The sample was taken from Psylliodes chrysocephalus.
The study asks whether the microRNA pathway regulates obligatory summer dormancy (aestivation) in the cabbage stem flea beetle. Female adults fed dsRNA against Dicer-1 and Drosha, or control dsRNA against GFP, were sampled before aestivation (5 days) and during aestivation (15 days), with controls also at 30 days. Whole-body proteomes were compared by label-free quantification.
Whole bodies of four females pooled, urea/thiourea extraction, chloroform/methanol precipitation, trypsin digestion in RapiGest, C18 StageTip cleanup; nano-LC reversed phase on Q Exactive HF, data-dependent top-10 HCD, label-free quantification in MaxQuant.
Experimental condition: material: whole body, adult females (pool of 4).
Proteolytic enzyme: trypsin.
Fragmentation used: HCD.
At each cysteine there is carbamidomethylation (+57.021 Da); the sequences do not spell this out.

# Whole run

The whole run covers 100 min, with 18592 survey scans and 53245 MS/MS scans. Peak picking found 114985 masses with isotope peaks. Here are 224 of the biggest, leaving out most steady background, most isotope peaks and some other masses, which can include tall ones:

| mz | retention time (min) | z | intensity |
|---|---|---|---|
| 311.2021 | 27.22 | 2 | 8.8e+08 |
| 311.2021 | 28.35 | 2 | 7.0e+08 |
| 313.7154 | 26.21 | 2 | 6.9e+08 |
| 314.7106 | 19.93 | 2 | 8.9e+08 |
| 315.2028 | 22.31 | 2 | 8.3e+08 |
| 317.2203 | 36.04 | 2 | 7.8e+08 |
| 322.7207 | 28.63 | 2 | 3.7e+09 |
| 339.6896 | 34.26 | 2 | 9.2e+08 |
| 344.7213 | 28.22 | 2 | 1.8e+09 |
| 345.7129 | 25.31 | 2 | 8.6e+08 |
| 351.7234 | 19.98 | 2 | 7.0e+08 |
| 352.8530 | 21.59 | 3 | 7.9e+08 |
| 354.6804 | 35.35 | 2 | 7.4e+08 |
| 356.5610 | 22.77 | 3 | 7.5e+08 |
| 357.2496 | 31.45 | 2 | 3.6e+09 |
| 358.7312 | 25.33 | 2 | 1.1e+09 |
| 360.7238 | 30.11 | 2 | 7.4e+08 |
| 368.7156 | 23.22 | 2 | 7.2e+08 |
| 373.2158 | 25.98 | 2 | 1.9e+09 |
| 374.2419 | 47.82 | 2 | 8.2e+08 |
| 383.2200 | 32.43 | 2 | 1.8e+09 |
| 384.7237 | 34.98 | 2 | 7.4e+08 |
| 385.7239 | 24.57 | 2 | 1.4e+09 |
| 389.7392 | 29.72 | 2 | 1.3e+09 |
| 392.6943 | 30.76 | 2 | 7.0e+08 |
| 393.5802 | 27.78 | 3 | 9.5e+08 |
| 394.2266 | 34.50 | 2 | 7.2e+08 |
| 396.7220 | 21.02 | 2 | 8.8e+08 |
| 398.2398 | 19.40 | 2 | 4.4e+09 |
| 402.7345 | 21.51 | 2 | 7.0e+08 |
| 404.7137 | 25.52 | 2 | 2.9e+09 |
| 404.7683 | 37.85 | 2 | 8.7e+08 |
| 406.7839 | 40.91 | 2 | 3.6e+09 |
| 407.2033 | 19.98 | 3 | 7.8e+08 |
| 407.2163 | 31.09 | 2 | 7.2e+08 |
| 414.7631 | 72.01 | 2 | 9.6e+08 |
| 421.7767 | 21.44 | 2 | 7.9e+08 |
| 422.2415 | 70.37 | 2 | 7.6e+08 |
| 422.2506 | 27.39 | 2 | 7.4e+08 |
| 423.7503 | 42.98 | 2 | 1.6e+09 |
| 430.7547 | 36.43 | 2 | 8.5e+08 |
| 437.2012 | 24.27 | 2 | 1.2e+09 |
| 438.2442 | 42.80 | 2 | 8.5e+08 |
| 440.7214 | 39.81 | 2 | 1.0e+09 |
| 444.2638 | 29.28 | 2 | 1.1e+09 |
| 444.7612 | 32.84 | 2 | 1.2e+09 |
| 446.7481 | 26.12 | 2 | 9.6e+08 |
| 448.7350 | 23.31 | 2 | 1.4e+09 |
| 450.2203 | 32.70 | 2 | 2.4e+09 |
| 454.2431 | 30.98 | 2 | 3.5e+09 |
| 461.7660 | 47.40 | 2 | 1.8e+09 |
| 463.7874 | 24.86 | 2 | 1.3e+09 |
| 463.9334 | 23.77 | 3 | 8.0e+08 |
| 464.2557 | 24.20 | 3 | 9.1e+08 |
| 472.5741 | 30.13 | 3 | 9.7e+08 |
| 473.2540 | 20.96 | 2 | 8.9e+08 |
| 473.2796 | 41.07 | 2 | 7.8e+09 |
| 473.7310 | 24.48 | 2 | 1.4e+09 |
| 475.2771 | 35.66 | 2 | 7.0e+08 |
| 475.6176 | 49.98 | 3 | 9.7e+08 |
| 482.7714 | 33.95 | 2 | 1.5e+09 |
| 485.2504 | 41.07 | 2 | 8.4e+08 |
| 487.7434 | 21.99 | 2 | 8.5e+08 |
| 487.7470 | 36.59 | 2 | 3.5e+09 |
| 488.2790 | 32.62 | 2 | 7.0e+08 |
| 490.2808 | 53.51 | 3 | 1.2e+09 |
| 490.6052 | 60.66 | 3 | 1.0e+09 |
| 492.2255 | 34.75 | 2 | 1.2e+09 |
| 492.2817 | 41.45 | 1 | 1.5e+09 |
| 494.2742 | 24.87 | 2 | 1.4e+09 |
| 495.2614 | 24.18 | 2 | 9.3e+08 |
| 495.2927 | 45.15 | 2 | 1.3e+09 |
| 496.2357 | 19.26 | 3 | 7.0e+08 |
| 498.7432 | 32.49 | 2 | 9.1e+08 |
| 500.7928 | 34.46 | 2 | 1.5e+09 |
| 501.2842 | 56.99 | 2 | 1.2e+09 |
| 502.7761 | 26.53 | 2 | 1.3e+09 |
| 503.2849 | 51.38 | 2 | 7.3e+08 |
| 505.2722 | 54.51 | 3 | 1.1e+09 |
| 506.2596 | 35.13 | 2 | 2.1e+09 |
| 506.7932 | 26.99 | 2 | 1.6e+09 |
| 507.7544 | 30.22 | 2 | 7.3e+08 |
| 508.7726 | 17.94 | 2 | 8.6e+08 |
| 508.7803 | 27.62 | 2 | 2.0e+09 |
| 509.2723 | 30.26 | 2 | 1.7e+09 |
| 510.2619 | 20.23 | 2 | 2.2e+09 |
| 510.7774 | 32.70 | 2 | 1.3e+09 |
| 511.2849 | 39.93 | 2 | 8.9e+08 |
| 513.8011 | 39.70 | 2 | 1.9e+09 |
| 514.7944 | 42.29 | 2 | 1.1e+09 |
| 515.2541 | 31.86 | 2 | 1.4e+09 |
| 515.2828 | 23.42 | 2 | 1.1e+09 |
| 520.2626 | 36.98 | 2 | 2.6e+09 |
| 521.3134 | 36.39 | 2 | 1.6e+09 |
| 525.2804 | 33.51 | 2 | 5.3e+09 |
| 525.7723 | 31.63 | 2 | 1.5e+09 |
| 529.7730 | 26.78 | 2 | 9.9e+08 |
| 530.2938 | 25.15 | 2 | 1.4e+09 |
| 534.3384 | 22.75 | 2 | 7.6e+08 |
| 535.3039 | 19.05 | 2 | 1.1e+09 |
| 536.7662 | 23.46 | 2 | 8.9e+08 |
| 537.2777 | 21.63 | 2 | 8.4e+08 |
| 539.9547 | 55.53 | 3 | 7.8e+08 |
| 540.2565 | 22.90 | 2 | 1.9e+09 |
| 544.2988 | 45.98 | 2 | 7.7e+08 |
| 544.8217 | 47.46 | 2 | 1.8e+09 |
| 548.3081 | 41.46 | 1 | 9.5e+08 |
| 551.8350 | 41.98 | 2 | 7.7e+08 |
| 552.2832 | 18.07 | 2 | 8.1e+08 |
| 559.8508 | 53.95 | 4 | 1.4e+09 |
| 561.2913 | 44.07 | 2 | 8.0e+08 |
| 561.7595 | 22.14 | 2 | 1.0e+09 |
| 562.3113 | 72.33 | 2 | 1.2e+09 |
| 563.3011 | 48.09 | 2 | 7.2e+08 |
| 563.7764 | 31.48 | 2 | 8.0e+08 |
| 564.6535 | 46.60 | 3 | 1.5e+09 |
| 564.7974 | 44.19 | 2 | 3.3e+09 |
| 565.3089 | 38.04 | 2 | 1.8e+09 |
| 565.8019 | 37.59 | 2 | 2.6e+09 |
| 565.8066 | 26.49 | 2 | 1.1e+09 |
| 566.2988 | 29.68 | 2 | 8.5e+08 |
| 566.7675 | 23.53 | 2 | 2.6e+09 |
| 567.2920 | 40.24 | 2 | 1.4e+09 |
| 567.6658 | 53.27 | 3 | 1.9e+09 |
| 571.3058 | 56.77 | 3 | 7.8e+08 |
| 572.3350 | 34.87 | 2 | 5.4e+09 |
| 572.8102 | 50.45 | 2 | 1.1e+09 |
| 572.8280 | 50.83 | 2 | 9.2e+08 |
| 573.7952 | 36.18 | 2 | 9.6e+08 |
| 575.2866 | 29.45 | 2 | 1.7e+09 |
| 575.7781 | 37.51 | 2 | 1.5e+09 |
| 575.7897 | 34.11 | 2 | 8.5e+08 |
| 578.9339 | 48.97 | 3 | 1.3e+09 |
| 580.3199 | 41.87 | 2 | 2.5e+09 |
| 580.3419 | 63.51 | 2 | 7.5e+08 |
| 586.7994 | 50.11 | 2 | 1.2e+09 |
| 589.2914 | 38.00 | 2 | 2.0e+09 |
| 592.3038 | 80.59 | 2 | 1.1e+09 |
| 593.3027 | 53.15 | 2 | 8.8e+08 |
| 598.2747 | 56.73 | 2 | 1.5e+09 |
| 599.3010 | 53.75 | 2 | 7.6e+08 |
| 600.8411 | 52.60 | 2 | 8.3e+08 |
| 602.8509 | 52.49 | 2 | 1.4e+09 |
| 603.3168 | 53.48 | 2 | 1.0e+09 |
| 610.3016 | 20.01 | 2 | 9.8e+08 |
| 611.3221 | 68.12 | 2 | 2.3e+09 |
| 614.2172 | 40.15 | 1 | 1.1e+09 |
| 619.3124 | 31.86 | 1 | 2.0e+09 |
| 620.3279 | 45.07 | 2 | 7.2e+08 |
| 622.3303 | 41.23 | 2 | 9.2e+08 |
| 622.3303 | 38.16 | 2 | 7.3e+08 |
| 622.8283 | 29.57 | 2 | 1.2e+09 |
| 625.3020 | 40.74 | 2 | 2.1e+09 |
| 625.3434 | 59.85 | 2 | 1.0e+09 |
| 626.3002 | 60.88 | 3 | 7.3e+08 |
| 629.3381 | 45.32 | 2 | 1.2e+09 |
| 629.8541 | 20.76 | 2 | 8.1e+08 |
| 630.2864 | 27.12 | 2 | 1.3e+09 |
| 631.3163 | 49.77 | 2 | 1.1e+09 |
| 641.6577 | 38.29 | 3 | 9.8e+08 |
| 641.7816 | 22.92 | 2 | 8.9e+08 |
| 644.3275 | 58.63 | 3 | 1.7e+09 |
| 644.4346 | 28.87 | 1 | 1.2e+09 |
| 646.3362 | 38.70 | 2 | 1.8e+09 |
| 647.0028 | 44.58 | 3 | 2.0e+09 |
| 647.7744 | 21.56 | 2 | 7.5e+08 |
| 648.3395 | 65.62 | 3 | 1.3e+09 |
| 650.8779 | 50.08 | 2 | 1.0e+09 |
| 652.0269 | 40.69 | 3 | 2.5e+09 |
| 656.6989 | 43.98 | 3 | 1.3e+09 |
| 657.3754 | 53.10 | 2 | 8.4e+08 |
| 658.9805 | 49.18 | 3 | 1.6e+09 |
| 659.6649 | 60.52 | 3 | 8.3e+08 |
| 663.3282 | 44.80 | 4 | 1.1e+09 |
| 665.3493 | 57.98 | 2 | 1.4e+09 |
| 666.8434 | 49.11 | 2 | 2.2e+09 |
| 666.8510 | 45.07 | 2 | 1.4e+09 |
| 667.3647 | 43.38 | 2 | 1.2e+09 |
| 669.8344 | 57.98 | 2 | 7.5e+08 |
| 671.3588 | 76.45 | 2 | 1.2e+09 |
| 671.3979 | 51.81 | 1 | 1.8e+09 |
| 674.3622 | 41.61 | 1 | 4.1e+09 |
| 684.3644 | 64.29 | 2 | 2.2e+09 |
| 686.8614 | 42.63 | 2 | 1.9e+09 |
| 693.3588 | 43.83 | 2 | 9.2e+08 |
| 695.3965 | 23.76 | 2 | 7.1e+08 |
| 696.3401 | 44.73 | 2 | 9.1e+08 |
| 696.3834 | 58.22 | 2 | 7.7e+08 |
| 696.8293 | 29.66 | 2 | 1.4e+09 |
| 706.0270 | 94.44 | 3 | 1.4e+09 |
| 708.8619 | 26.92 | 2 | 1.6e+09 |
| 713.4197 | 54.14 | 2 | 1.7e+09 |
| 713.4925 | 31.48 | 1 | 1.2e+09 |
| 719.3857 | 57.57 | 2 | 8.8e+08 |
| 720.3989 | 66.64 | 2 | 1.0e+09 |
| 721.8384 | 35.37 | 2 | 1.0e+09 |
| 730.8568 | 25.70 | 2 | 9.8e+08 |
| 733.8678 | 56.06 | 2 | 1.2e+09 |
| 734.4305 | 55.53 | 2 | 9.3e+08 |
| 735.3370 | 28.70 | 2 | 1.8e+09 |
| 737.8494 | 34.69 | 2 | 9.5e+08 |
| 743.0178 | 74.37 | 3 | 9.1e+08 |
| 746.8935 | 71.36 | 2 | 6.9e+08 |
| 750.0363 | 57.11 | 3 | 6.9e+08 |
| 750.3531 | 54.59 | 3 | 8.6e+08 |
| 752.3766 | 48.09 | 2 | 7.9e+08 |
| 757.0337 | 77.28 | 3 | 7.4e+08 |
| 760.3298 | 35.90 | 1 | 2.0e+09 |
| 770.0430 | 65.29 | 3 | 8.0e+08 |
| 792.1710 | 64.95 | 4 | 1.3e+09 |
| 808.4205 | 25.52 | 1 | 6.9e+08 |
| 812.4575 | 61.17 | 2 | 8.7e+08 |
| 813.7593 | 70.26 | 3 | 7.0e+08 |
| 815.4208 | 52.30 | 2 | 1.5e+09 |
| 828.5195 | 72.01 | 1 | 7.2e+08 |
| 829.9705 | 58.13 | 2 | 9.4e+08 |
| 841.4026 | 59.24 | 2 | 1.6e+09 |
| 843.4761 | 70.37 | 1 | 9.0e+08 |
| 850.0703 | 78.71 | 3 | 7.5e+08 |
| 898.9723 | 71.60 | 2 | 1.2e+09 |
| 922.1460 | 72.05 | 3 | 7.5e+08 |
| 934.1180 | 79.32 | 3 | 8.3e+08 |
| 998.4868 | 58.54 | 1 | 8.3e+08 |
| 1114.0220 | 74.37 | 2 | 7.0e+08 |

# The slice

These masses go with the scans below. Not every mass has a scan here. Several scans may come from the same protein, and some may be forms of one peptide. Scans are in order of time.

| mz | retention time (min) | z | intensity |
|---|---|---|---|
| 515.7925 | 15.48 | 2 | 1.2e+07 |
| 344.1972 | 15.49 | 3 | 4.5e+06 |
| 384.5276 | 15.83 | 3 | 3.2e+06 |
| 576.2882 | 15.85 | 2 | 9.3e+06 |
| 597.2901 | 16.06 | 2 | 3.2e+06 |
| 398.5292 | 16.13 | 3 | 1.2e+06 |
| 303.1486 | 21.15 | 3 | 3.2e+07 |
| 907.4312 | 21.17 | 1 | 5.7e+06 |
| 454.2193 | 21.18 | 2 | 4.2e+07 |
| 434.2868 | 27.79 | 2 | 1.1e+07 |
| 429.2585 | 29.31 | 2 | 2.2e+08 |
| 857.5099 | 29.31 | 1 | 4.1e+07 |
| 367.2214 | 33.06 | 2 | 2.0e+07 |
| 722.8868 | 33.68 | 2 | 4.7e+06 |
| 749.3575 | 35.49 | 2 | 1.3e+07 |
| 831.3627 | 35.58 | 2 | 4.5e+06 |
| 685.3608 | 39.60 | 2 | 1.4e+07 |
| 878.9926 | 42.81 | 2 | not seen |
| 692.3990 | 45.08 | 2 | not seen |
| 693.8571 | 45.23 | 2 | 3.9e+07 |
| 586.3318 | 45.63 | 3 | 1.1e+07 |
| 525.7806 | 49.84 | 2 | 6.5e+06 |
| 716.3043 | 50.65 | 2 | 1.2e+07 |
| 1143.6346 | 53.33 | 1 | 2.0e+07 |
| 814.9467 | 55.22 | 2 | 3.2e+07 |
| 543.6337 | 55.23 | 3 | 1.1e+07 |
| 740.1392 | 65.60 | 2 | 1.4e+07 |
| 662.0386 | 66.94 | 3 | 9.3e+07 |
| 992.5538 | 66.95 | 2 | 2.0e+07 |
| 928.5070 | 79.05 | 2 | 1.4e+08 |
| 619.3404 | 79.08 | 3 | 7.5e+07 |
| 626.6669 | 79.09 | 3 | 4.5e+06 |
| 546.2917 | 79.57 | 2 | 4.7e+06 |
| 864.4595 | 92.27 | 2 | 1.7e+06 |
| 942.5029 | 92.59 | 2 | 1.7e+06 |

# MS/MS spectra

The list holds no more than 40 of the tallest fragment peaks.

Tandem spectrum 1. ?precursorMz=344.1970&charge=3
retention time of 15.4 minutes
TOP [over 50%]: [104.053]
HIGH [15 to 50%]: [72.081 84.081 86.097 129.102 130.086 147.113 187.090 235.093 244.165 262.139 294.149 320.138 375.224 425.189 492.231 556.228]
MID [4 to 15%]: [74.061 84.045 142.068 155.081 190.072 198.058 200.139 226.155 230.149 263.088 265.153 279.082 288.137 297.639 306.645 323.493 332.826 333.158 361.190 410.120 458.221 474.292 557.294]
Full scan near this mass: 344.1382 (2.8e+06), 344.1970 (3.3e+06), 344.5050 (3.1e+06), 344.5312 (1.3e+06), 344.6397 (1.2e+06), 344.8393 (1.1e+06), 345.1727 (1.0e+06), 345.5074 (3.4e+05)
Best candidate: AKEEVVIDK - firm, 99%
Identified fragments:
m/z 72.081: imm V
m/z 74.061: y1(2+)
m/z 84.045: imm E-18
m/z 84.081: imm K-17
m/z 86.097: imm L/I
m/z 129.102: y1-18
m/z 130.086: y1-17
m/z 147.113: y1
m/z 200.139: b2
m/z 262.139: y2
m/z 375.224: y3
m/z 458.221: b4
m/z 474.292: y4
m/z 557.294: b5

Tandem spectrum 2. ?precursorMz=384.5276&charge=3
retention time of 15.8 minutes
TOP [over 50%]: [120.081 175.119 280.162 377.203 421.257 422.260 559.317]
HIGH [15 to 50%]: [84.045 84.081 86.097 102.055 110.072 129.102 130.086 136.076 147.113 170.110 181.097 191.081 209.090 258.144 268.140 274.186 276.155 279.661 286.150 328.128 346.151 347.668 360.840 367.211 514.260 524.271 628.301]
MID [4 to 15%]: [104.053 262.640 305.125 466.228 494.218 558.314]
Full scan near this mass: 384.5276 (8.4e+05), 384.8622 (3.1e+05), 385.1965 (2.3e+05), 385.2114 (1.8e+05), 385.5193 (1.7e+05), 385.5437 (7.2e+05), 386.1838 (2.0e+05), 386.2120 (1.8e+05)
Best candidate: ERVENFTEK - firm, 99%
Identified fragments:
m/z 84.045: imm E-18
m/z 84.081: imm K-17
m/z 102.055: a1
m/z 120.081: imm F
m/z 129.102: y1-18
m/z 130.086: y1-17
m/z 147.113: y1
m/z 258.144: y2-18
m/z 262.640: y4(2+)
m/z 268.140: b2-18
m/z 276.155: y2
m/z 286.150: b2
m/z 367.211: b3-18
m/z 377.203: y3
m/z 514.260: b4
m/z 524.271: y4
m/z 628.301: b5

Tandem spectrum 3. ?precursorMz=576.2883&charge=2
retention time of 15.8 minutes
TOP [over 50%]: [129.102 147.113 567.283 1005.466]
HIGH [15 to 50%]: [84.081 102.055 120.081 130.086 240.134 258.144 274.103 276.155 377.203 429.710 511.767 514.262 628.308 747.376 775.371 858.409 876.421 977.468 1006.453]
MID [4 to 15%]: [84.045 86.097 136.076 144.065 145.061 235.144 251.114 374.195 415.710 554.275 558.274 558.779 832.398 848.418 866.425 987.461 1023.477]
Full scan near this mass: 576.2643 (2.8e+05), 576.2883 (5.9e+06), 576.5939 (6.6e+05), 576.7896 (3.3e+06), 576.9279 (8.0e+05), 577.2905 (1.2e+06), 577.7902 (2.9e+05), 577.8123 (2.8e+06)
Same neutral mass as scan 2, in a different charge state and at about the same time. The peaks in common include that scan's b4, b5, y1, y2 and y3.
Best candidate: ERVENFTEK - firm, 99%
Identified fragments:
m/z 84.045: imm E-18
m/z 84.081: imm K-17
m/z 102.055: a1
m/z 120.081: imm F
m/z 129.102: y1-18
m/z 130.086: y1-17
m/z 147.113: y1
m/z 258.144: y2-18
m/z 276.155: y2
m/z 377.203: y3
m/z 429.710: b7-18(2+)
m/z 511.767: y8(2+)
m/z 514.262: b4
m/z 567.283: prec-18(2+)
m/z 628.308: b5
m/z 747.376: a6
m/z 775.371: b6
m/z 848.418: y7-18
m/z 858.409: b7-18
m/z 866.425: y7
m/z 876.421: b7
m/z 977.468: a8
m/z 987.461: b8-18
m/z 1005.466: b8

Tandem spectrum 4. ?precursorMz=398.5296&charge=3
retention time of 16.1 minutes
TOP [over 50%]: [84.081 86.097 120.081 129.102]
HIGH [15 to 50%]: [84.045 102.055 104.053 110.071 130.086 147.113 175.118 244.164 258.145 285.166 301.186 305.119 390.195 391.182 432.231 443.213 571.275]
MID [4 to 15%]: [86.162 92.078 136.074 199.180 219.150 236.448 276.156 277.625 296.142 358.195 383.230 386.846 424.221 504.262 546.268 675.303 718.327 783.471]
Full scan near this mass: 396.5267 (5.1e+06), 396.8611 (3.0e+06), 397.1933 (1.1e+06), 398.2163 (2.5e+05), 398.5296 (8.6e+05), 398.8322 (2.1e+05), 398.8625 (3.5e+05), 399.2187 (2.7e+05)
Best candidate: RQFSENMGPK - firm, 99%
Identified fragments:
m/z 84.045: imm E-18
m/z 84.081: imm K-17
m/z 102.055: imm E
m/z 104.053: imm M
m/z 120.081: imm F
m/z 129.102: y1-18
m/z 130.086: y1-17
m/z 147.113: y1
m/z 244.164: y2
m/z 285.166: b2
m/z 301.186: y3
m/z 432.231: b3
m/z 546.268: y5
m/z 675.303: y6

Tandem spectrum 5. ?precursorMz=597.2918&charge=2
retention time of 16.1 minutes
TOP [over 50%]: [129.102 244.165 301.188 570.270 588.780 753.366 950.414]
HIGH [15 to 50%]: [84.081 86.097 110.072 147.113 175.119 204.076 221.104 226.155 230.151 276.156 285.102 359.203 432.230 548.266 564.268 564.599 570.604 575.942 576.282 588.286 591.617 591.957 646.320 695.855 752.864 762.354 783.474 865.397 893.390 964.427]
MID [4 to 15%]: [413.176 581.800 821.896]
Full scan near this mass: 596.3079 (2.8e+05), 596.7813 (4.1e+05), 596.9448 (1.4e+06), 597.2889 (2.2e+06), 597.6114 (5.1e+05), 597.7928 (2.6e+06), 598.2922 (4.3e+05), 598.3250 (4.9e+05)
Same neutral mass as scan 4, in a different charge state and at about the same time. The peaks in common include that scan's b3, y1, y2 and y3.
Best candidate: RQFSENMGPK - firm, 99%
Identified fragments:
m/z 84.081: imm K-17
m/z 129.102: y1-18
m/z 147.113: y1
m/z 226.155: y2-18
m/z 244.165: y2
m/z 301.188: y3
m/z 432.230: b3
m/z 588.286: prec-18(2+)
m/z 588.780: prec-17(2+)
m/z 762.354: b6
m/z 865.397: a7
m/z 893.390: b7
m/z 950.414: b8

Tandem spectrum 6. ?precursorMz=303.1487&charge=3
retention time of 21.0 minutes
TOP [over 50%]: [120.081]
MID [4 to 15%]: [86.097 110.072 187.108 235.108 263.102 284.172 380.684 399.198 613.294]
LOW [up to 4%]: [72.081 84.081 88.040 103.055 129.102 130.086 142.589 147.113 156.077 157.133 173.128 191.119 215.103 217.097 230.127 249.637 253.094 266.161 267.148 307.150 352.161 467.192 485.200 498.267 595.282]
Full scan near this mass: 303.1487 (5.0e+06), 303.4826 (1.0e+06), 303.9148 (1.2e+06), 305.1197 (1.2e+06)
Best candidate: FFDVDHK - firm, 99%
Identified fragments:
m/z 72.081: imm V
m/z 84.081: imm K-17
m/z 88.040: imm D
m/z 110.072: imm H
m/z 120.081: imm F
m/z 129.102: y1-18
m/z 130.086: y1-17
m/z 142.589: y2(2+)
m/z 147.113: y1
m/z 187.108: int DV-28
m/z 215.103: int DV
m/z 235.108: int FD-28
m/z 249.637: y4(2+)
m/z 253.094: int DH
m/z 263.102: int FD
m/z 266.161: y2-18
m/z 267.148: a2
m/z 284.172: y2
m/z 307.150: y5(2+)
m/z 352.161: int VDH
m/z 380.684: y6(2+)
m/z 399.198: y3
m/z 467.192: int DVDH
m/z 498.267: y4
m/z 595.282: y5-18
m/z 613.294: y5

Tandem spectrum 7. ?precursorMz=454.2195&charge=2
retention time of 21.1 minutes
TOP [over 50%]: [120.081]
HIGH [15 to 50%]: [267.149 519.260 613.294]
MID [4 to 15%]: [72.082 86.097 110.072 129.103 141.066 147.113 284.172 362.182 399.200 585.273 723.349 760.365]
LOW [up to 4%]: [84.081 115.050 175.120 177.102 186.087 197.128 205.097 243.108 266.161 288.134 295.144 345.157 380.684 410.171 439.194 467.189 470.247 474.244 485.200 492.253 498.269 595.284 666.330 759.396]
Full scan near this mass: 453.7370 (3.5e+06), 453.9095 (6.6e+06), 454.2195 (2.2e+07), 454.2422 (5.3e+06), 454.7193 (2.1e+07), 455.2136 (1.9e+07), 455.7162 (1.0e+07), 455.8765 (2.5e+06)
The same neutral mass as scan 6, at another charge and at about the same time. Recurring here: scan 6's y1, y2, y3, y4, y5 and y6(2+).
Best candidate: FFDVDHK - firm, 99%
Identified fragments:
m/z 72.082: imm V
m/z 84.081: imm K-17
m/z 110.072: imm H
m/z 120.081: imm F
m/z 129.103: y1-18
m/z 147.113: y1
m/z 266.161: y2-18
m/z 267.149: a2
m/z 284.172: y2
m/z 295.144: b2
m/z 380.684: y6(2+)
m/z 399.200: y3
m/z 410.171: b3
m/z 467.189: int DVDH
m/z 498.269: y4
m/z 595.284: y5-18
m/z 613.294: y5
m/z 760.365: y6

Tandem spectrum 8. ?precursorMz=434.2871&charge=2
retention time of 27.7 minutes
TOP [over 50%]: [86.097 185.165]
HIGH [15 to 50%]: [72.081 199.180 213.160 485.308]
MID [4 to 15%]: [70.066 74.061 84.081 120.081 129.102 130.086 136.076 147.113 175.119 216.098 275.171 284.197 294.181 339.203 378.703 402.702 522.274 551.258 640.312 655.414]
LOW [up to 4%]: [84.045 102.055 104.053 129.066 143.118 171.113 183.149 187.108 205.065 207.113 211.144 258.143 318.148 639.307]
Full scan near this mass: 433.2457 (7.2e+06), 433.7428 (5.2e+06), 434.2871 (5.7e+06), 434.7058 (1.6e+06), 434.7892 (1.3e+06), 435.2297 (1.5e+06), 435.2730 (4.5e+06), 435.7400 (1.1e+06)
Best candidate: IVAVPLQK - firm, 99%
Identified fragments:
m/z 70.066: imm P
m/z 72.081: imm V
m/z 84.045: imm Q-17
m/z 84.081: imm K-17
m/z 86.097: imm L/I
m/z 129.102: y1-18
m/z 130.086: y1-17
m/z 143.118: int VA-28
m/z 147.113: y1
m/z 171.113: int VA
m/z 183.149: int PL-28
m/z 185.165: a2
m/z 211.144: int PL
m/z 213.160: b2
m/z 258.143: y2-17
m/z 275.171: y2
m/z 284.197: b3
m/z 339.203: int PLQ
m/z 485.308: y4
m/z 655.414: y6

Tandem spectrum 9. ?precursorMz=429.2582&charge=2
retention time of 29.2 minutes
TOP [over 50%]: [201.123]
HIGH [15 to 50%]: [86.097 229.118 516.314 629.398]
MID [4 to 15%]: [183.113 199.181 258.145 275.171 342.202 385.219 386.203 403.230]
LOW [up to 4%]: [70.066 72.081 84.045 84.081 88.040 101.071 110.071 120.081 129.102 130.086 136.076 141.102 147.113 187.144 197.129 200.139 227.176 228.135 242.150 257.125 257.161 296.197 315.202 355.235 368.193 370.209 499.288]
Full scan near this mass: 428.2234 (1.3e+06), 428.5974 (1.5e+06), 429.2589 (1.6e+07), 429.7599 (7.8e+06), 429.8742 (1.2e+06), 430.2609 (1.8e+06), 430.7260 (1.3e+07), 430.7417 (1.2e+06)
Best candidate: DLLLQQK - firm, 99%
Identified fragments:
m/z 84.045: imm Q-17
m/z 84.081: imm K-17
m/z 86.097: imm L/I
m/z 88.040: a1
m/z 101.071: imm Q
m/z 129.102: y1-18
m/z 130.086: y1-17
m/z 147.113: y1
m/z 199.181: int LL-28
m/z 201.123: a2
m/z 227.176: int LL
m/z 229.118: b2
m/z 242.150: int LQ
m/z 257.125: int QQ
m/z 257.161: y2-18
m/z 258.145: y2-17
m/z 275.171: y2
m/z 315.202: y5(2+)
m/z 342.202: b3
m/z 355.235: int LLQ
m/z 370.209: int LQQ
m/z 385.219: y3-18
m/z 386.203: y3-17
m/z 403.230: y3
m/z 499.288: y4-17
m/z 516.314: y4
m/z 629.398: y5

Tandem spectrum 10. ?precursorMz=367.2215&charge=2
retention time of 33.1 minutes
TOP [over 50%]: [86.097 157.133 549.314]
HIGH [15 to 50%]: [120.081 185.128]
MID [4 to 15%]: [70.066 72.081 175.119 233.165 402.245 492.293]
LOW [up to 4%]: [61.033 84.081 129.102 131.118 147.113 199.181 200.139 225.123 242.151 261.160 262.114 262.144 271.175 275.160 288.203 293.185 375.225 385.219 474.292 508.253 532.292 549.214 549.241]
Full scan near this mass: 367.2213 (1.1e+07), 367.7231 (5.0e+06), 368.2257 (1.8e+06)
Best candidate: no peptide assigned

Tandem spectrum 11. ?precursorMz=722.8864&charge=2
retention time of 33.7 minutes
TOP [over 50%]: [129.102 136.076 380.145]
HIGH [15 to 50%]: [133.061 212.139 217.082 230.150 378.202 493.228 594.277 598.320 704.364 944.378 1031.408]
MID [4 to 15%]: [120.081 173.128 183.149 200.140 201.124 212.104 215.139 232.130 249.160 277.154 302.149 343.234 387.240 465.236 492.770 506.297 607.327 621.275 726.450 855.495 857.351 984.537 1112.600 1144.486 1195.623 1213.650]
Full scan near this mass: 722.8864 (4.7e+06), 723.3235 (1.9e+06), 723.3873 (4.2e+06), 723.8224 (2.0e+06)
Best candidate: KLSVANIEEQTVN - firm, 99%
Identified fragments:
m/z 133.061: y1
m/z 232.130: y2
m/z 492.770: b9(2+)
m/z 598.320: b11-18(2+)
m/z 607.327: b11(2+)
m/z 726.450: b7
m/z 855.495: b8
m/z 984.537: b9
m/z 1112.600: b10
m/z 1195.623: b11-18
m/z 1213.650: b11

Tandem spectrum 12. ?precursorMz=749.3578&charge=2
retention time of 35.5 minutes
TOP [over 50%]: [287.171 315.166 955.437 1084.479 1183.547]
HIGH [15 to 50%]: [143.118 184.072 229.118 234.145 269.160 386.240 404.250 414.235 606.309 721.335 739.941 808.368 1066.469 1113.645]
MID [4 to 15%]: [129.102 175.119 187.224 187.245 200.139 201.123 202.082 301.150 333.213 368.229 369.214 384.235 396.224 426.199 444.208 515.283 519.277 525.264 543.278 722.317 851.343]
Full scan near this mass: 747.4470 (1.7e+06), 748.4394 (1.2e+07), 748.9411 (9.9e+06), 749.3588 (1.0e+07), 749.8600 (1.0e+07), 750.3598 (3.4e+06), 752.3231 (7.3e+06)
Best candidate: GSGIVEFSDSDAVSK - firm, 99%
Identified fragments:
m/z 129.102: y1-18
m/z 184.072: b3-18
m/z 201.123: int VE-28
m/z 202.082: b3
m/z 229.118: int VE
m/z 234.145: y2
m/z 287.171: a4
m/z 315.166: b4
m/z 333.213: y3
m/z 386.240: y4-18
m/z 396.224: b5-18
m/z 404.250: y4
m/z 414.235: b5
m/z 515.283: a6
m/z 519.277: y5
m/z 525.264: b6-18
m/z 543.278: b6
m/z 606.309: y6
m/z 721.335: y7
m/z 808.368: y8
m/z 955.437: y9
m/z 1066.469: y10-18
m/z 1084.479: y10
m/z 1183.547: y11

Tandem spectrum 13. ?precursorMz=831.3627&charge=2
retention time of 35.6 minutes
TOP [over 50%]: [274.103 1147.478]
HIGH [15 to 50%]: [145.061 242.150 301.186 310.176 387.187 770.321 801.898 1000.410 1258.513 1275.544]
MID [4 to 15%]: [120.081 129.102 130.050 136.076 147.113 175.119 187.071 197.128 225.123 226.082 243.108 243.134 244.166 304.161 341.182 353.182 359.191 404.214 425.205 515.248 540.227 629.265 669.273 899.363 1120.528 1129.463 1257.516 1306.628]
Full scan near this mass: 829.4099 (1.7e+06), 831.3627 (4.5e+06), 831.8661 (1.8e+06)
Best candidate: SGELQFTETEDDYK - firm, 99%
Identified fragments:
m/z 120.081: imm F
m/z 129.102: y1-18
m/z 136.076: imm Y
m/z 145.061: b2
m/z 147.113: y1
m/z 187.071: int GE
m/z 225.123: int EL-18
m/z 242.150: int LQ
m/z 243.134: int EL
m/z 274.103: b3
m/z 310.176: y2
m/z 359.191: a4
m/z 387.187: b4
m/z 425.205: y3
m/z 515.248: b5
m/z 540.227: y4
m/z 629.265: y10-18(2+)
m/z 669.273: y5
m/z 770.321: y6
m/z 899.363: y7
m/z 1000.410: y8
m/z 1129.463: y9-18
m/z 1147.478: y9
m/z 1257.516: y10-18
m/z 1258.513: y10-17
m/z 1275.544: y10

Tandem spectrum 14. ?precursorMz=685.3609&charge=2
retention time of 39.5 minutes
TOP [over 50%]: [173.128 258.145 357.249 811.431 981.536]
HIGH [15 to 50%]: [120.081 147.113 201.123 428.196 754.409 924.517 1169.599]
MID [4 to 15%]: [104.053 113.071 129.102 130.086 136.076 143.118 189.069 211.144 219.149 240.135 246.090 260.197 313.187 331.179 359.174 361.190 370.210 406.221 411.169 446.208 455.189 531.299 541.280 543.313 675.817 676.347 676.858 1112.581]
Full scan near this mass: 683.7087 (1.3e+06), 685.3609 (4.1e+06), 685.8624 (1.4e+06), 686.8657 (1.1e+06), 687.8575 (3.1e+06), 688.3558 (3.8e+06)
Best candidate: SLGMGLGPNGEPLK - firm, 99%
Identified fragments:
m/z 104.053: imm M
m/z 129.102: y1-18
m/z 130.086: y1-17
m/z 147.113: y1
m/z 173.128: a2
m/z 189.069: int GM
m/z 201.123: b2
m/z 211.144: int PL
m/z 240.135: b3-18
m/z 246.090: int GMG
m/z 258.145: b3
m/z 260.197: y2
m/z 357.249: y3
m/z 359.174: int LGMG
m/z 406.221: y8(2+)
m/z 428.196: b5-18
m/z 446.208: b5
m/z 541.280: b6-18
m/z 543.313: y5
m/z 754.409: y7
m/z 811.431: y8
m/z 924.517: y9
m/z 981.536: y10
m/z 1112.581: y11
m/z 1169.599: y12

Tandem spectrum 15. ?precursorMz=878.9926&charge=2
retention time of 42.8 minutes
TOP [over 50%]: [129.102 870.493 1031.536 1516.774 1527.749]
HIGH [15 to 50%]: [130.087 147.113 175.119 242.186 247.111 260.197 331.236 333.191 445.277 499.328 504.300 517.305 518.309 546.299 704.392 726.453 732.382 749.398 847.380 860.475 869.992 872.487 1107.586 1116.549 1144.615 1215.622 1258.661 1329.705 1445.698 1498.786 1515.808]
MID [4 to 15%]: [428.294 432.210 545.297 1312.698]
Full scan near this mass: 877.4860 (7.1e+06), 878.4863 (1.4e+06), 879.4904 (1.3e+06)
Best candidate: KLSVANIEEQTVNAIK - firm, 99%
Identified fragments:
m/z 129.102: y1-18
m/z 130.087: y1-17
m/z 147.113: y1
m/z 242.186: b2
m/z 260.197: y2
m/z 331.236: y3
m/z 445.277: y4
m/z 499.328: b5
m/z 726.453: b7
m/z 749.398: b14(2+)
m/z 869.992: prec-18(2+)
m/z 870.493: prec-17(2+)
m/z 1031.536: y9
m/z 1144.615: y10
m/z 1258.661: y11
m/z 1312.698: b12
m/z 1329.705: y12
m/z 1498.786: y14-17
m/z 1515.808: y14

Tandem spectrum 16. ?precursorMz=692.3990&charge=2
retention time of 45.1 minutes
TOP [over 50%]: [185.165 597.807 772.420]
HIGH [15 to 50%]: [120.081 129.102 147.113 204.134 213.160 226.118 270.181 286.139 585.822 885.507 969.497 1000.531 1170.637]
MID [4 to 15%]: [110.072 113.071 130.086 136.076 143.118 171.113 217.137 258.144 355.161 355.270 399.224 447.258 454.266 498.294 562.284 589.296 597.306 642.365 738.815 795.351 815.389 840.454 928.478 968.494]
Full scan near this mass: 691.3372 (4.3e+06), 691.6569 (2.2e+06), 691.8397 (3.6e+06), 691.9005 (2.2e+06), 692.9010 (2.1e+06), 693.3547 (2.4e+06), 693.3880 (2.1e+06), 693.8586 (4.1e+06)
Best candidate: VIGIDLPLDKDGK via the M+1 peak - firm, 99%
Identified fragments:
m/z 129.102: y1-18
m/z 130.086: y1-17
m/z 143.118: int IG-28
m/z 147.113: y1
m/z 171.113: int IG
m/z 185.165: a2
m/z 204.134: y2
m/z 213.160: b2
m/z 270.181: b3
m/z 286.139: int GID
m/z 399.224: int IGID
m/z 447.258: y4
m/z 454.266: int PLDK
m/z 498.294: b5
m/z 562.284: y5
m/z 585.822: y11(2+)
m/z 642.365: y12(2+)
m/z 772.420: y7
m/z 885.507: y8
m/z 1000.531: y9
m/z 1170.637: y11

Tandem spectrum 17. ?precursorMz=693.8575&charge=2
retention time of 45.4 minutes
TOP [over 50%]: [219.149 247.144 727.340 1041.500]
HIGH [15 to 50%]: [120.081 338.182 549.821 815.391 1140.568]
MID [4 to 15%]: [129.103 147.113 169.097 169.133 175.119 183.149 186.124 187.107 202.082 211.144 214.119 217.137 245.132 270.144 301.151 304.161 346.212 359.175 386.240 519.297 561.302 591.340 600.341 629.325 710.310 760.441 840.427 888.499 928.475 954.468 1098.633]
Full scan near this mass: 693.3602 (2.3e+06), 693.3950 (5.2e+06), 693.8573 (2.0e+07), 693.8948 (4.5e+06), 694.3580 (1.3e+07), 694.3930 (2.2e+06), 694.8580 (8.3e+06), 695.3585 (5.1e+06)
Best candidate: VFVSNIPYEYR - firm, 99%
Identified fragments:
m/z 120.081: imm F
m/z 175.119: y1
m/z 183.149: int IP-28
m/z 202.082: int SN
m/z 211.144: int IP
m/z 219.149: a2
m/z 247.144: b2
m/z 301.151: int VSN
m/z 338.182: y2
m/z 346.212: b3
m/z 710.310: y5-17
m/z 727.340: y5
m/z 840.427: y6
m/z 954.468: y7
m/z 1041.500: y8
m/z 1140.568: y9
Apparently also in the isolation window: VSTPIQQIQMIK [z=2] - y1 147.113, b2 187.107, y4 519.297, y6 760.441, y7 888.499, y9 1098.633

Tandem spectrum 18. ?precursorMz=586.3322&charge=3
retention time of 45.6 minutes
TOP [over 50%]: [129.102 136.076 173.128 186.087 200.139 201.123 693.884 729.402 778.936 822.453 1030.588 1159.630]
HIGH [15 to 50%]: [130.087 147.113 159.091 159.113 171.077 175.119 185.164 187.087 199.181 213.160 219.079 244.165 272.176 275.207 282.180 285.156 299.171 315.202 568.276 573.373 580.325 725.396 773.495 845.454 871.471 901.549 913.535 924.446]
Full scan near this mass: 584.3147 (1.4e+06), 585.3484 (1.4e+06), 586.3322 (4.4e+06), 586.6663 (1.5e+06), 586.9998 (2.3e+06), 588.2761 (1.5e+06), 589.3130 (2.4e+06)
Best candidate: LSVANIEEQTVNAIKK - firm, 99%
Identified fragments:
m/z 129.102: y1-18
m/z 130.087: y1-17
m/z 147.113: y1
m/z 173.128: a2
m/z 186.087: int AN
m/z 201.123: b2
m/z 275.207: y2
m/z 282.180: b3-18
m/z 285.156: int VAN
m/z 299.171: int ANI
m/z 573.373: y5
m/z 580.325: y10(2+)
m/z 693.884: y12(2+)
m/z 729.402: y13(2+)
m/z 773.495: y7
m/z 778.936: y14(2+)
m/z 822.453: y15(2+)
m/z 901.549: y8
m/z 1030.588: y9
m/z 1159.630: y10

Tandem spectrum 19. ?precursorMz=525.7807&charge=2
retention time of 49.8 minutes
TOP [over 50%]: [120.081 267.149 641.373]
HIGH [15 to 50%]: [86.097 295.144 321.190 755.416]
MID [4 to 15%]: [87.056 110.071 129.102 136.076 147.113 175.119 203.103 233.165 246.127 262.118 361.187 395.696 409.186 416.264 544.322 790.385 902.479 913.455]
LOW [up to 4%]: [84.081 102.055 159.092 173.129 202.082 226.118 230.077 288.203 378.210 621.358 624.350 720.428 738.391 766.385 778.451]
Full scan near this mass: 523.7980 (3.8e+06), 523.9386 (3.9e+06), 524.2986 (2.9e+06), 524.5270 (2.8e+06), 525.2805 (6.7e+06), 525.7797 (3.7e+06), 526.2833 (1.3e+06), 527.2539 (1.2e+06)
Best candidate: no confident match

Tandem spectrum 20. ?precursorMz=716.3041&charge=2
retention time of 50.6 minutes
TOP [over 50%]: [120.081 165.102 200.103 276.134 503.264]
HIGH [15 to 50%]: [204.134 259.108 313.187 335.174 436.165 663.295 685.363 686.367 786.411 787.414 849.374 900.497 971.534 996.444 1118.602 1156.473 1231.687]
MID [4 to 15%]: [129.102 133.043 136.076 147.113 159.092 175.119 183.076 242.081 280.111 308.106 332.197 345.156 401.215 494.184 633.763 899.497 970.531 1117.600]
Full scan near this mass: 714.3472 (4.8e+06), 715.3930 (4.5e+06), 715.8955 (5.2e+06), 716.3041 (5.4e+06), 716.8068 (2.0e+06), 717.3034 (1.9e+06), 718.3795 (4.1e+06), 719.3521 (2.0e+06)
Best candidate: FQCFWCPAMGK - firm, 99%
Identified fragments:
m/z 120.081: imm F
m/z 129.102: y1-18
m/z 133.043: imm C(cam)
m/z 147.113: y1
m/z 159.092: imm W
m/z 204.134: y2
m/z 259.108: b2-17
m/z 276.134: b2
m/z 280.111: int CF-28
m/z 308.106: int CF
m/z 335.174: y3
m/z 436.165: b3
m/z 494.184: int CFW
m/z 503.264: y5
m/z 663.295: y6
m/z 849.374: y7
m/z 996.444: y8
m/z 1156.473: y9
Apparently also in the isolation window: AQLFALTGVQPER [z=2] - y1 175.119, b2 200.103, b3 313.187, y3 401.215, y6 685.363, y7 786.411, y8 899.497, y9 970.531, y10 1117.600

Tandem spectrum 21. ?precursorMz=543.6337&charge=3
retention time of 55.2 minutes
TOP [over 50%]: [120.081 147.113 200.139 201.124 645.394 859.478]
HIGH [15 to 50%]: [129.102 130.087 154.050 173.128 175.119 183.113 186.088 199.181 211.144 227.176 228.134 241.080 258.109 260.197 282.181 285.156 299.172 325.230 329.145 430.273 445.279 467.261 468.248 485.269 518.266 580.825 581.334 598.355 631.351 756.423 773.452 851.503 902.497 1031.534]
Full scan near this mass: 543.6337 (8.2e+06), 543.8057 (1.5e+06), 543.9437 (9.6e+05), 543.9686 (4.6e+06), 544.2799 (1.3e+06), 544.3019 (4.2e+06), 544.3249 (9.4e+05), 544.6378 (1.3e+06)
Against scan 15, this peptide measures about 128.09 Da lighter. The peaks in common include that scan's y1, y2, y4 and y9. Moved by the same mass: that scan's b7 to 598.355 (b6 here).
Best candidate: LSVANIEEQTVNAIK - firm, 99%
Identified fragments:
m/z 129.102: y1-18
m/z 130.087: y1-17
m/z 147.113: y1
m/z 173.128: a2
m/z 183.113: b2-18
m/z 186.088: int AN
m/z 200.139: int NI-28
m/z 201.124: b2
m/z 228.134: int NI
m/z 258.109: int EQ
m/z 260.197: y2
m/z 282.181: b3-18
m/z 285.156: int VAN
m/z 299.172: int ANI
m/z 445.279: y4
m/z 467.261: b5-18
m/z 468.248: b5-17
m/z 485.269: b5
m/z 581.334: b6-17
m/z 598.355: b6
m/z 645.394: y6
m/z 756.423: y7-17
m/z 773.452: y7
m/z 902.497: y8
m/z 1031.534: y9

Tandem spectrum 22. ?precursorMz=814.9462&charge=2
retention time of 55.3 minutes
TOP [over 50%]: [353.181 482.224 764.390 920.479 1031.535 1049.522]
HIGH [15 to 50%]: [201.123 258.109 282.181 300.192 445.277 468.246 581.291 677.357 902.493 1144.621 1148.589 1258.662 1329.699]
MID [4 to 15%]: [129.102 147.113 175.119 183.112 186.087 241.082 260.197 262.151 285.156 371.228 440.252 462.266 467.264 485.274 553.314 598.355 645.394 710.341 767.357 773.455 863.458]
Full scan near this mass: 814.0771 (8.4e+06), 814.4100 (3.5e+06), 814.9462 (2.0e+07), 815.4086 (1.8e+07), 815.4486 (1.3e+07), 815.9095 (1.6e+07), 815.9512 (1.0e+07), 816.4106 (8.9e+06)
The same neutral mass as scan 21, in a different charge state and at about the same time. Shared peaks include scan 21's b6, y1, y2, y4, y6, y7, y8 and y9.
Best candidate: LSVANIEEQTVNAIK - firm, 99%
Identified fragments:
m/z 129.102: y1-18
m/z 147.113: y1
m/z 183.112: b2-18
m/z 186.087: int AN
m/z 201.123: b2
m/z 258.109: int EQ
m/z 260.197: y2
m/z 282.181: b3-18
m/z 285.156: int VAN
m/z 300.192: b3
m/z 371.228: b4
m/z 445.277: y4
m/z 467.264: b5-18
m/z 468.246: b5-17
m/z 485.274: b5
m/z 598.355: b6
m/z 645.394: y6
m/z 773.455: y7
m/z 902.493: y8
m/z 1031.535: y9
m/z 1144.621: y10
m/z 1258.662: y11
m/z 1329.699: y12

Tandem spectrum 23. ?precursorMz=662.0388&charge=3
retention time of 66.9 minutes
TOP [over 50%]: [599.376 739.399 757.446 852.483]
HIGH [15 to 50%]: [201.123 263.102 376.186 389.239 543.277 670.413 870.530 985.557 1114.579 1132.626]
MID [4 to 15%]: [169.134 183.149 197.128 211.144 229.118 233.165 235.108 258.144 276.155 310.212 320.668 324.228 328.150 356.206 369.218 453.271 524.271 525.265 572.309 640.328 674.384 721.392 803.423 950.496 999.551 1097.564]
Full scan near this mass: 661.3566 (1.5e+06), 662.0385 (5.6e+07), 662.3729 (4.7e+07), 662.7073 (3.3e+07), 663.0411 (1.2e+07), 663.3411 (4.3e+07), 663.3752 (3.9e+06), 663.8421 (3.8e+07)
Best candidate: KSPTEPVLFDLSAPLLEK - firm, 99%
Identified fragments:
m/z 169.134: int PV-28
m/z 183.149: int PL-28
m/z 197.128: int PV
m/z 201.123: int LS
m/z 211.144: int PL
m/z 229.118: int DL
m/z 235.108: int FD-28
m/z 258.144: y2-18
m/z 263.102: int FD
m/z 276.155: y2
m/z 310.212: int PVL
m/z 320.668: b6(2+)
m/z 324.228: int PLL
m/z 328.150: int PTE
m/z 376.186: int LFD
m/z 389.239: y3
m/z 453.271: int PLLE
m/z 524.271: int PTEPV
m/z 525.265: b5-18
m/z 543.277: b5
m/z 572.309: int PVLFD
m/z 599.376: y5
m/z 640.328: b6
m/z 670.413: y6
m/z 721.392: b7-18
m/z 739.399: b7
m/z 757.446: y7
m/z 852.483: b8
m/z 870.530: y8
m/z 985.557: y9
m/z 999.551: b9
m/z 1114.579: b10
m/z 1132.626: y10

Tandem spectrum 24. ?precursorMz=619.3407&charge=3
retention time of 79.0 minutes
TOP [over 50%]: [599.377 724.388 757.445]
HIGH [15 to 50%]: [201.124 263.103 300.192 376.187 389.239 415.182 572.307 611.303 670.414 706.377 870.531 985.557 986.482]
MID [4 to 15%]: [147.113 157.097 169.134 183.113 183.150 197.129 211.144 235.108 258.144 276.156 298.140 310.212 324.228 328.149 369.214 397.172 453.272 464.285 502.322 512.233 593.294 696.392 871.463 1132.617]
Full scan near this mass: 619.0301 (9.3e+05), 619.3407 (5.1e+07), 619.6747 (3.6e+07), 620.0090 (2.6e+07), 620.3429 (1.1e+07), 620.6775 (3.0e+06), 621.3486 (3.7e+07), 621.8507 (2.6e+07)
Relative to scan 23, this peptide measures about 128.09 Da lighter. The peaks in common include that scan's y2, y3, y5, y6, y7, y8, y9 and y10. Moved by the same mass: that scan's b5 to 415.182 (b4 here), b6 to 512.233 (b5 here), b7 to 611.303 (b6 here), b8 to 724.388 (b7 here), b9 to 871.463 (b8 here).
Best candidate: SPTEPVLFDLSAPLLEK - firm, 98%
Identified fragments:
m/z 147.113: y1
m/z 157.097: a2
m/z 169.134: int PV-28
m/z 183.113: int LS-18
m/z 183.150: int PL-28
m/z 197.129: int PV
m/z 201.124: int LS
m/z 211.144: int PL
m/z 235.108: int FD-28
m/z 258.144: a3
m/z 263.103: int FD
m/z 276.156: y2
m/z 300.192: y5(2+)
m/z 310.212: int PVL
m/z 324.228: int PLL
m/z 328.149: int PTE
m/z 369.214: int LSAP
m/z 376.187: int LFD
m/z 389.239: y3
m/z 397.172: b4-18
m/z 415.182: b4
m/z 453.272: int PLLE
m/z 502.322: y4
m/z 512.233: b5
m/z 572.307: int PVLFD
m/z 593.294: b6-18
m/z 599.377: y5
m/z 611.303: b6
m/z 670.414: y6
m/z 696.392: a7
m/z 706.377: b7-18
m/z 724.388: b7
m/z 757.445: y7
m/z 870.531: y8
m/z 871.463: b8
m/z 985.557: y9
m/z 986.482: b9
m/z 1132.617: y10

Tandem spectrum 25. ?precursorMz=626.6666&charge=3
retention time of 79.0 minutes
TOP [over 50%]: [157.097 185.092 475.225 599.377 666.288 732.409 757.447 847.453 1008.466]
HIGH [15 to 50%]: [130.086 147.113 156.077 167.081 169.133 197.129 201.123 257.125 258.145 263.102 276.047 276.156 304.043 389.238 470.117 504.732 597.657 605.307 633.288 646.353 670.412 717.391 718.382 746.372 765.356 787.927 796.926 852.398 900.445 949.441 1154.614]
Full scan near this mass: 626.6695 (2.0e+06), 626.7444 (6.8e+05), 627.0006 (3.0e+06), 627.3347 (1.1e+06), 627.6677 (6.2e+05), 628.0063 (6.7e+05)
Relative to scan 24, the neutral mass is about 21.98 Da heavier. Recurring here: scan 24's y1, y2, y3, y5, y6 and y7. Moved by the same mass: scan 24's b9 to 1008.466, y10 to 1154.614.
Best candidate: SPTEPVLFDLSAPLLEK with a sodium ion in place of a proton (+21.982 Da); the site is not settled - good, 90%
Identified fragments:
m/z 130.086: y1-17
m/z 147.113: y1
m/z 157.097: a2
m/z 167.081: b2-18
m/z 169.133: int PV-28
m/z 185.092: b2
m/z 197.129: int PV
m/z 201.123: int LS
m/z 258.145: a3
m/z 276.156: y2
m/z 389.238: y3
m/z 597.657: y16(3+)
m/z 599.377: y5
m/z 670.412: y6
m/z 732.409: y13(2+)
m/z 757.447: y7
m/z 787.927: y14-18(2+)
m/z 796.926: y14(2+)
m/z 847.453: y15(2+)
m/z 1008.466: b9
m/z 1154.614: y10

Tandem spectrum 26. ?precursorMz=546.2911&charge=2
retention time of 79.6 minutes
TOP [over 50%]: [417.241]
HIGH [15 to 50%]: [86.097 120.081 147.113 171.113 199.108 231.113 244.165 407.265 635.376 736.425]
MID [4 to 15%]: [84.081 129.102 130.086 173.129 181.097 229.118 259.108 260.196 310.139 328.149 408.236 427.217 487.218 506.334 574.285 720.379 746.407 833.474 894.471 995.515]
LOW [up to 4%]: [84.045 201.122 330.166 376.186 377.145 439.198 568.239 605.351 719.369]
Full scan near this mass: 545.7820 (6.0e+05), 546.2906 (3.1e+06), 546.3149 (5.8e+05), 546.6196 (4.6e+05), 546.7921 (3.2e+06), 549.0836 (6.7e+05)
Best candidate: (-17.03)-QFPTEVFLK - firm, 99%
Identified fragments:
m/z 84.045: a1
m/z 84.081: imm K-17
m/z 86.097: imm L/I
m/z 120.081: imm F
m/z 129.102: y1-18
m/z 130.086: y1-17
m/z 147.113: y1
m/z 171.113: int PT-28
m/z 181.097: int PT-18
m/z 199.108: int PT
m/z 201.122: int EV-28
m/z 229.118: int EV
m/z 231.113: a2
m/z 259.108: b2
m/z 260.196: y2
m/z 310.139: int PTE-18
m/z 328.149: int PTE
m/z 330.166: int TEV
m/z 376.186: int EVF
m/z 407.265: y3
m/z 408.236: y7-18(2+)
m/z 417.241: y7(2+)
m/z 427.217: int PTEV
m/z 439.198: b4-18
m/z 506.334: y4
m/z 568.239: b5-18
m/z 574.285: int PTEVF
m/z 635.376: y5
m/z 736.425: y6
m/z 833.474: y7

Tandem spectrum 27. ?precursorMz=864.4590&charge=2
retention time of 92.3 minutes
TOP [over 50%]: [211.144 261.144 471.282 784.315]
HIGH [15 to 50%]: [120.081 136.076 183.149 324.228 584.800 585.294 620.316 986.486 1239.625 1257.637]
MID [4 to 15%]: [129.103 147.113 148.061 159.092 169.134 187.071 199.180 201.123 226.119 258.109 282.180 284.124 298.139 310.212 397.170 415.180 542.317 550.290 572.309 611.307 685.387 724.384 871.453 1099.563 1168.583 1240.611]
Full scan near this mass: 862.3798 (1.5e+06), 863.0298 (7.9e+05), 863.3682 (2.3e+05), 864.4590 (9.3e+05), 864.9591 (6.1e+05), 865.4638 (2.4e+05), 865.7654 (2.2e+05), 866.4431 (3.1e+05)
Relative to scan 24, this peptide measures about 128.10 Da lighter. The peaks in common include scan 24's b4, b6, b7, b8 and b9. Moved by the same mass: scan 24's y2 to 148.061 (y1 here), y3 to 261.144 (y2 here), y5 to 471.282 (y4 here), y6 to 542.317 (y5 here).
Best candidate: SPTEPVLFDLSAPLLE - firm, 99%
Identified fragments:
m/z 120.081: imm F
m/z 148.061: y1
m/z 183.149: int PL-28
m/z 201.123: int LS
m/z 211.144: int PL
m/z 261.144: y2
m/z 282.180: int APL
m/z 310.212: int PVL
m/z 324.228: int PLL
m/z 397.170: b4-18
m/z 415.180: b4
m/z 471.282: y4
m/z 542.317: y5
m/z 572.309: int PVLFD
m/z 611.307: b6
m/z 724.384: b7
m/z 871.453: b8
m/z 986.486: b9
m/z 1099.563: b10
m/z 1168.583: b11-18
m/z 1239.625: b12-18
m/z 1257.637: b12

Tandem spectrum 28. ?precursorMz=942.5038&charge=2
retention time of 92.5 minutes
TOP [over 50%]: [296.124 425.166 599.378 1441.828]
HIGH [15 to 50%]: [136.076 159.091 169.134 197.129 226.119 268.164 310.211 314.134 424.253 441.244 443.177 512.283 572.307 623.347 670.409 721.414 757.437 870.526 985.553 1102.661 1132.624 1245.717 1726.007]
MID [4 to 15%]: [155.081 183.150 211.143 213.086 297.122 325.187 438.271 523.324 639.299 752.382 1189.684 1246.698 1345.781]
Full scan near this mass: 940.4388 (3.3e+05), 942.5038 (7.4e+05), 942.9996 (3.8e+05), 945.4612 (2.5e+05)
Relative to scan 24, the neutral mass is about 27.99 Da heavier. Shared peaks include scan 24's y5, y6, y7, y8, y9 and y10. Shifted by that mass: that scan's b4 to 443.177, b6 to 639.299, b7 to 752.382.
Best candidate: (+27.99)-SPTEPVLFDLSAPLLEK - fair, 70% / S(+27.99)PTEPVLFDLSAPLLEK - speculative, 20%
Identified fragments for the leading candidate:
m/z 169.134: int PV-28
m/z 183.150: int PL-28
m/z 197.129: int PV
m/z 211.143: int PL
m/z 213.086: b2
m/z 296.124: b3-18
m/z 310.211: int PVL
m/z 314.134: b3
m/z 425.166: b4-18
m/z 443.177: b4
m/z 572.307: int PVLFD
m/z 599.378: y5
m/z 623.347: y11(2+)
m/z 639.299: b6
m/z 670.409: y6
m/z 721.414: y13(2+)
m/z 752.382: b7
m/z 757.437: y7
m/z 870.526: y8
m/z 985.553: y9
m/z 1132.624: y10
m/z 1245.717: y11
m/z 1441.828: y13

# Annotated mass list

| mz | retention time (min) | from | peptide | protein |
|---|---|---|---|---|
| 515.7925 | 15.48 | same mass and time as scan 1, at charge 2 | AKEEVVIDK | Uncharacterized protein (A0A9P0D3R4) |
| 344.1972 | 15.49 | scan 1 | AKEEVVIDK | Uncharacterized protein (A0A9P0D3R4) |
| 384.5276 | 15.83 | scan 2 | ERVENFTEK | Uncharacterized protein (A0A9P0D3R4) |
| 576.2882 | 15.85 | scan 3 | ERVENFTEK | Uncharacterized protein (A0A9P0D3R4) |
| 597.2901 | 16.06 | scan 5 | RQFSENMGPK | Uncharacterized protein (A0A9P0D3R4) |
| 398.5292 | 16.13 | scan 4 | RQFSENMGPK | Uncharacterized protein (A0A9P0D3R4) |
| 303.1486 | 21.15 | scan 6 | FFDVDHK | Uncharacterized protein (A0A9P0D3R4) |
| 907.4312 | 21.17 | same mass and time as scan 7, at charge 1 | FFDVDHK | Uncharacterized protein (A0A9P0D3R4) |
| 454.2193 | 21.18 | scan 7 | FFDVDHK | Uncharacterized protein (A0A9P0D3R4) |
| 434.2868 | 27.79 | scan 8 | IVAVPLQK | Plexin domain-containing protein 2 (A0A9P0GB97) |
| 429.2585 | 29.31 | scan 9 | DLLLQQK | Uncharacterized protein (A0A9P0D3R4) |
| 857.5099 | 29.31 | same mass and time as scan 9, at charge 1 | DLLLQQK | Uncharacterized protein (A0A9P0D3R4) |
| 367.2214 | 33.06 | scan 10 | unassigned | - |
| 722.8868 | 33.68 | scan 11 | KLSVANIEEQTVN | Uncharacterized protein (A0A9P0D3R4) |
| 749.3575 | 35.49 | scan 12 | GSGIVEFSDSDAVSK | RRM domain-containing protein (A0A9P0D3M1) |
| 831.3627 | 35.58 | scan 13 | SGELQFTETEDDYK | Uncharacterized protein (A0A9P0D3R4) |
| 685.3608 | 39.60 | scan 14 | SLGMGLGPNGEPLK | RRM domain-containing protein (A0A9P0D3M1) |
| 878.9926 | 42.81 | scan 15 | KLSVANIEEQTVNAIK | Uncharacterized protein (A0A9P0D3R4) |
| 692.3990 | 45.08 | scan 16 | VIGIDLPLDKDGK via the M+1 peak | RRM domain-containing protein (A0A9P0D3M1) |
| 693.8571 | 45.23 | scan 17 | VFVSNIPYEYR | RRM domain-containing protein (A0A9P0D3M1) |
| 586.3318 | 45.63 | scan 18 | LSVANIEEQTVNAIKK | Uncharacterized protein (A0A9P0D3R4) |
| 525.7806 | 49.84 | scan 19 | unassigned | - |
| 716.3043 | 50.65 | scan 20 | FQCFWCPAMGK | Plexin domain-containing protein 2 (A0A9P0GB97) |
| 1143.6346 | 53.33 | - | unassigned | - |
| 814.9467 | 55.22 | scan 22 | LSVANIEEQTVNAIK | Uncharacterized protein (A0A9P0D3R4) |
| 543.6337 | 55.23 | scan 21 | LSVANIEEQTVNAIK | Uncharacterized protein (A0A9P0D3R4) |
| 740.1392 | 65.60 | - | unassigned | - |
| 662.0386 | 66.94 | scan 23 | KSPTEPVLFDLSAPLLEK | Uncharacterized protein (A0A9P0D3R4) |
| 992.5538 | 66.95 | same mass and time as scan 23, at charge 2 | KSPTEPVLFDLSAPLLEK | Uncharacterized protein (A0A9P0D3R4) |
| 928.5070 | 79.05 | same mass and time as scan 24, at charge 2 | SPTEPVLFDLSAPLLEK | Uncharacterized protein (A0A9P0D3R4) |
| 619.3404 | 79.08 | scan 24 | SPTEPVLFDLSAPLLEK | Uncharacterized protein (A0A9P0D3R4) |
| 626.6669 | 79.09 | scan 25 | SPTEPVLFDLSAPLLEK plus a sodium ion in place of a proton (+21.982 Da), site not determined | Uncharacterized protein (A0A9P0D3R4) |
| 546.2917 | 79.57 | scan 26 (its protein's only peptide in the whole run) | (-17.03)-QFPTEVFLK | Histone deacetylase domain-containing protein (A0A9P0CH54) (rests on one peptide) |
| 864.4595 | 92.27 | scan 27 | SPTEPVLFDLSAPLLE | Uncharacterized protein (A0A9P0D3R4) |
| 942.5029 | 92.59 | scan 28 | (+27.99)-SPTEPVLFDLSAPLLEK (site uncertain) | Uncharacterized protein (A0A9P0D3R4) |

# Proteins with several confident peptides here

- Scans 1, 2, 3, 4, 5, 6, 7, 9, 11, 13, 15, 18, 21, 22, 23, 24, 25, 27 and 28: 13 peptides of Uncharacterized protein (PSYICH_LOCUS10994, A0A9P0D3R4). These scans cover residues 412-425, 478-487, 499-548, 550-558 and 604-610 of its 648 residues.
- Scans 8 and 20: 2 peptides of Plexin domain-containing protein 2 (PSYICH_LOCUS9013, A0A9P0GB97). These scans cover residues 93-100 and 425-435 of its 564 residues.
- Scans 12, 14, 16 and 17: 4 peptides of RRM domain-containing protein (PSYICH_LOCUS10482, A0A9P0D3M1). These scans cover residues 52-62, 92-106, 223-235 and 286-299 of its 555 residues.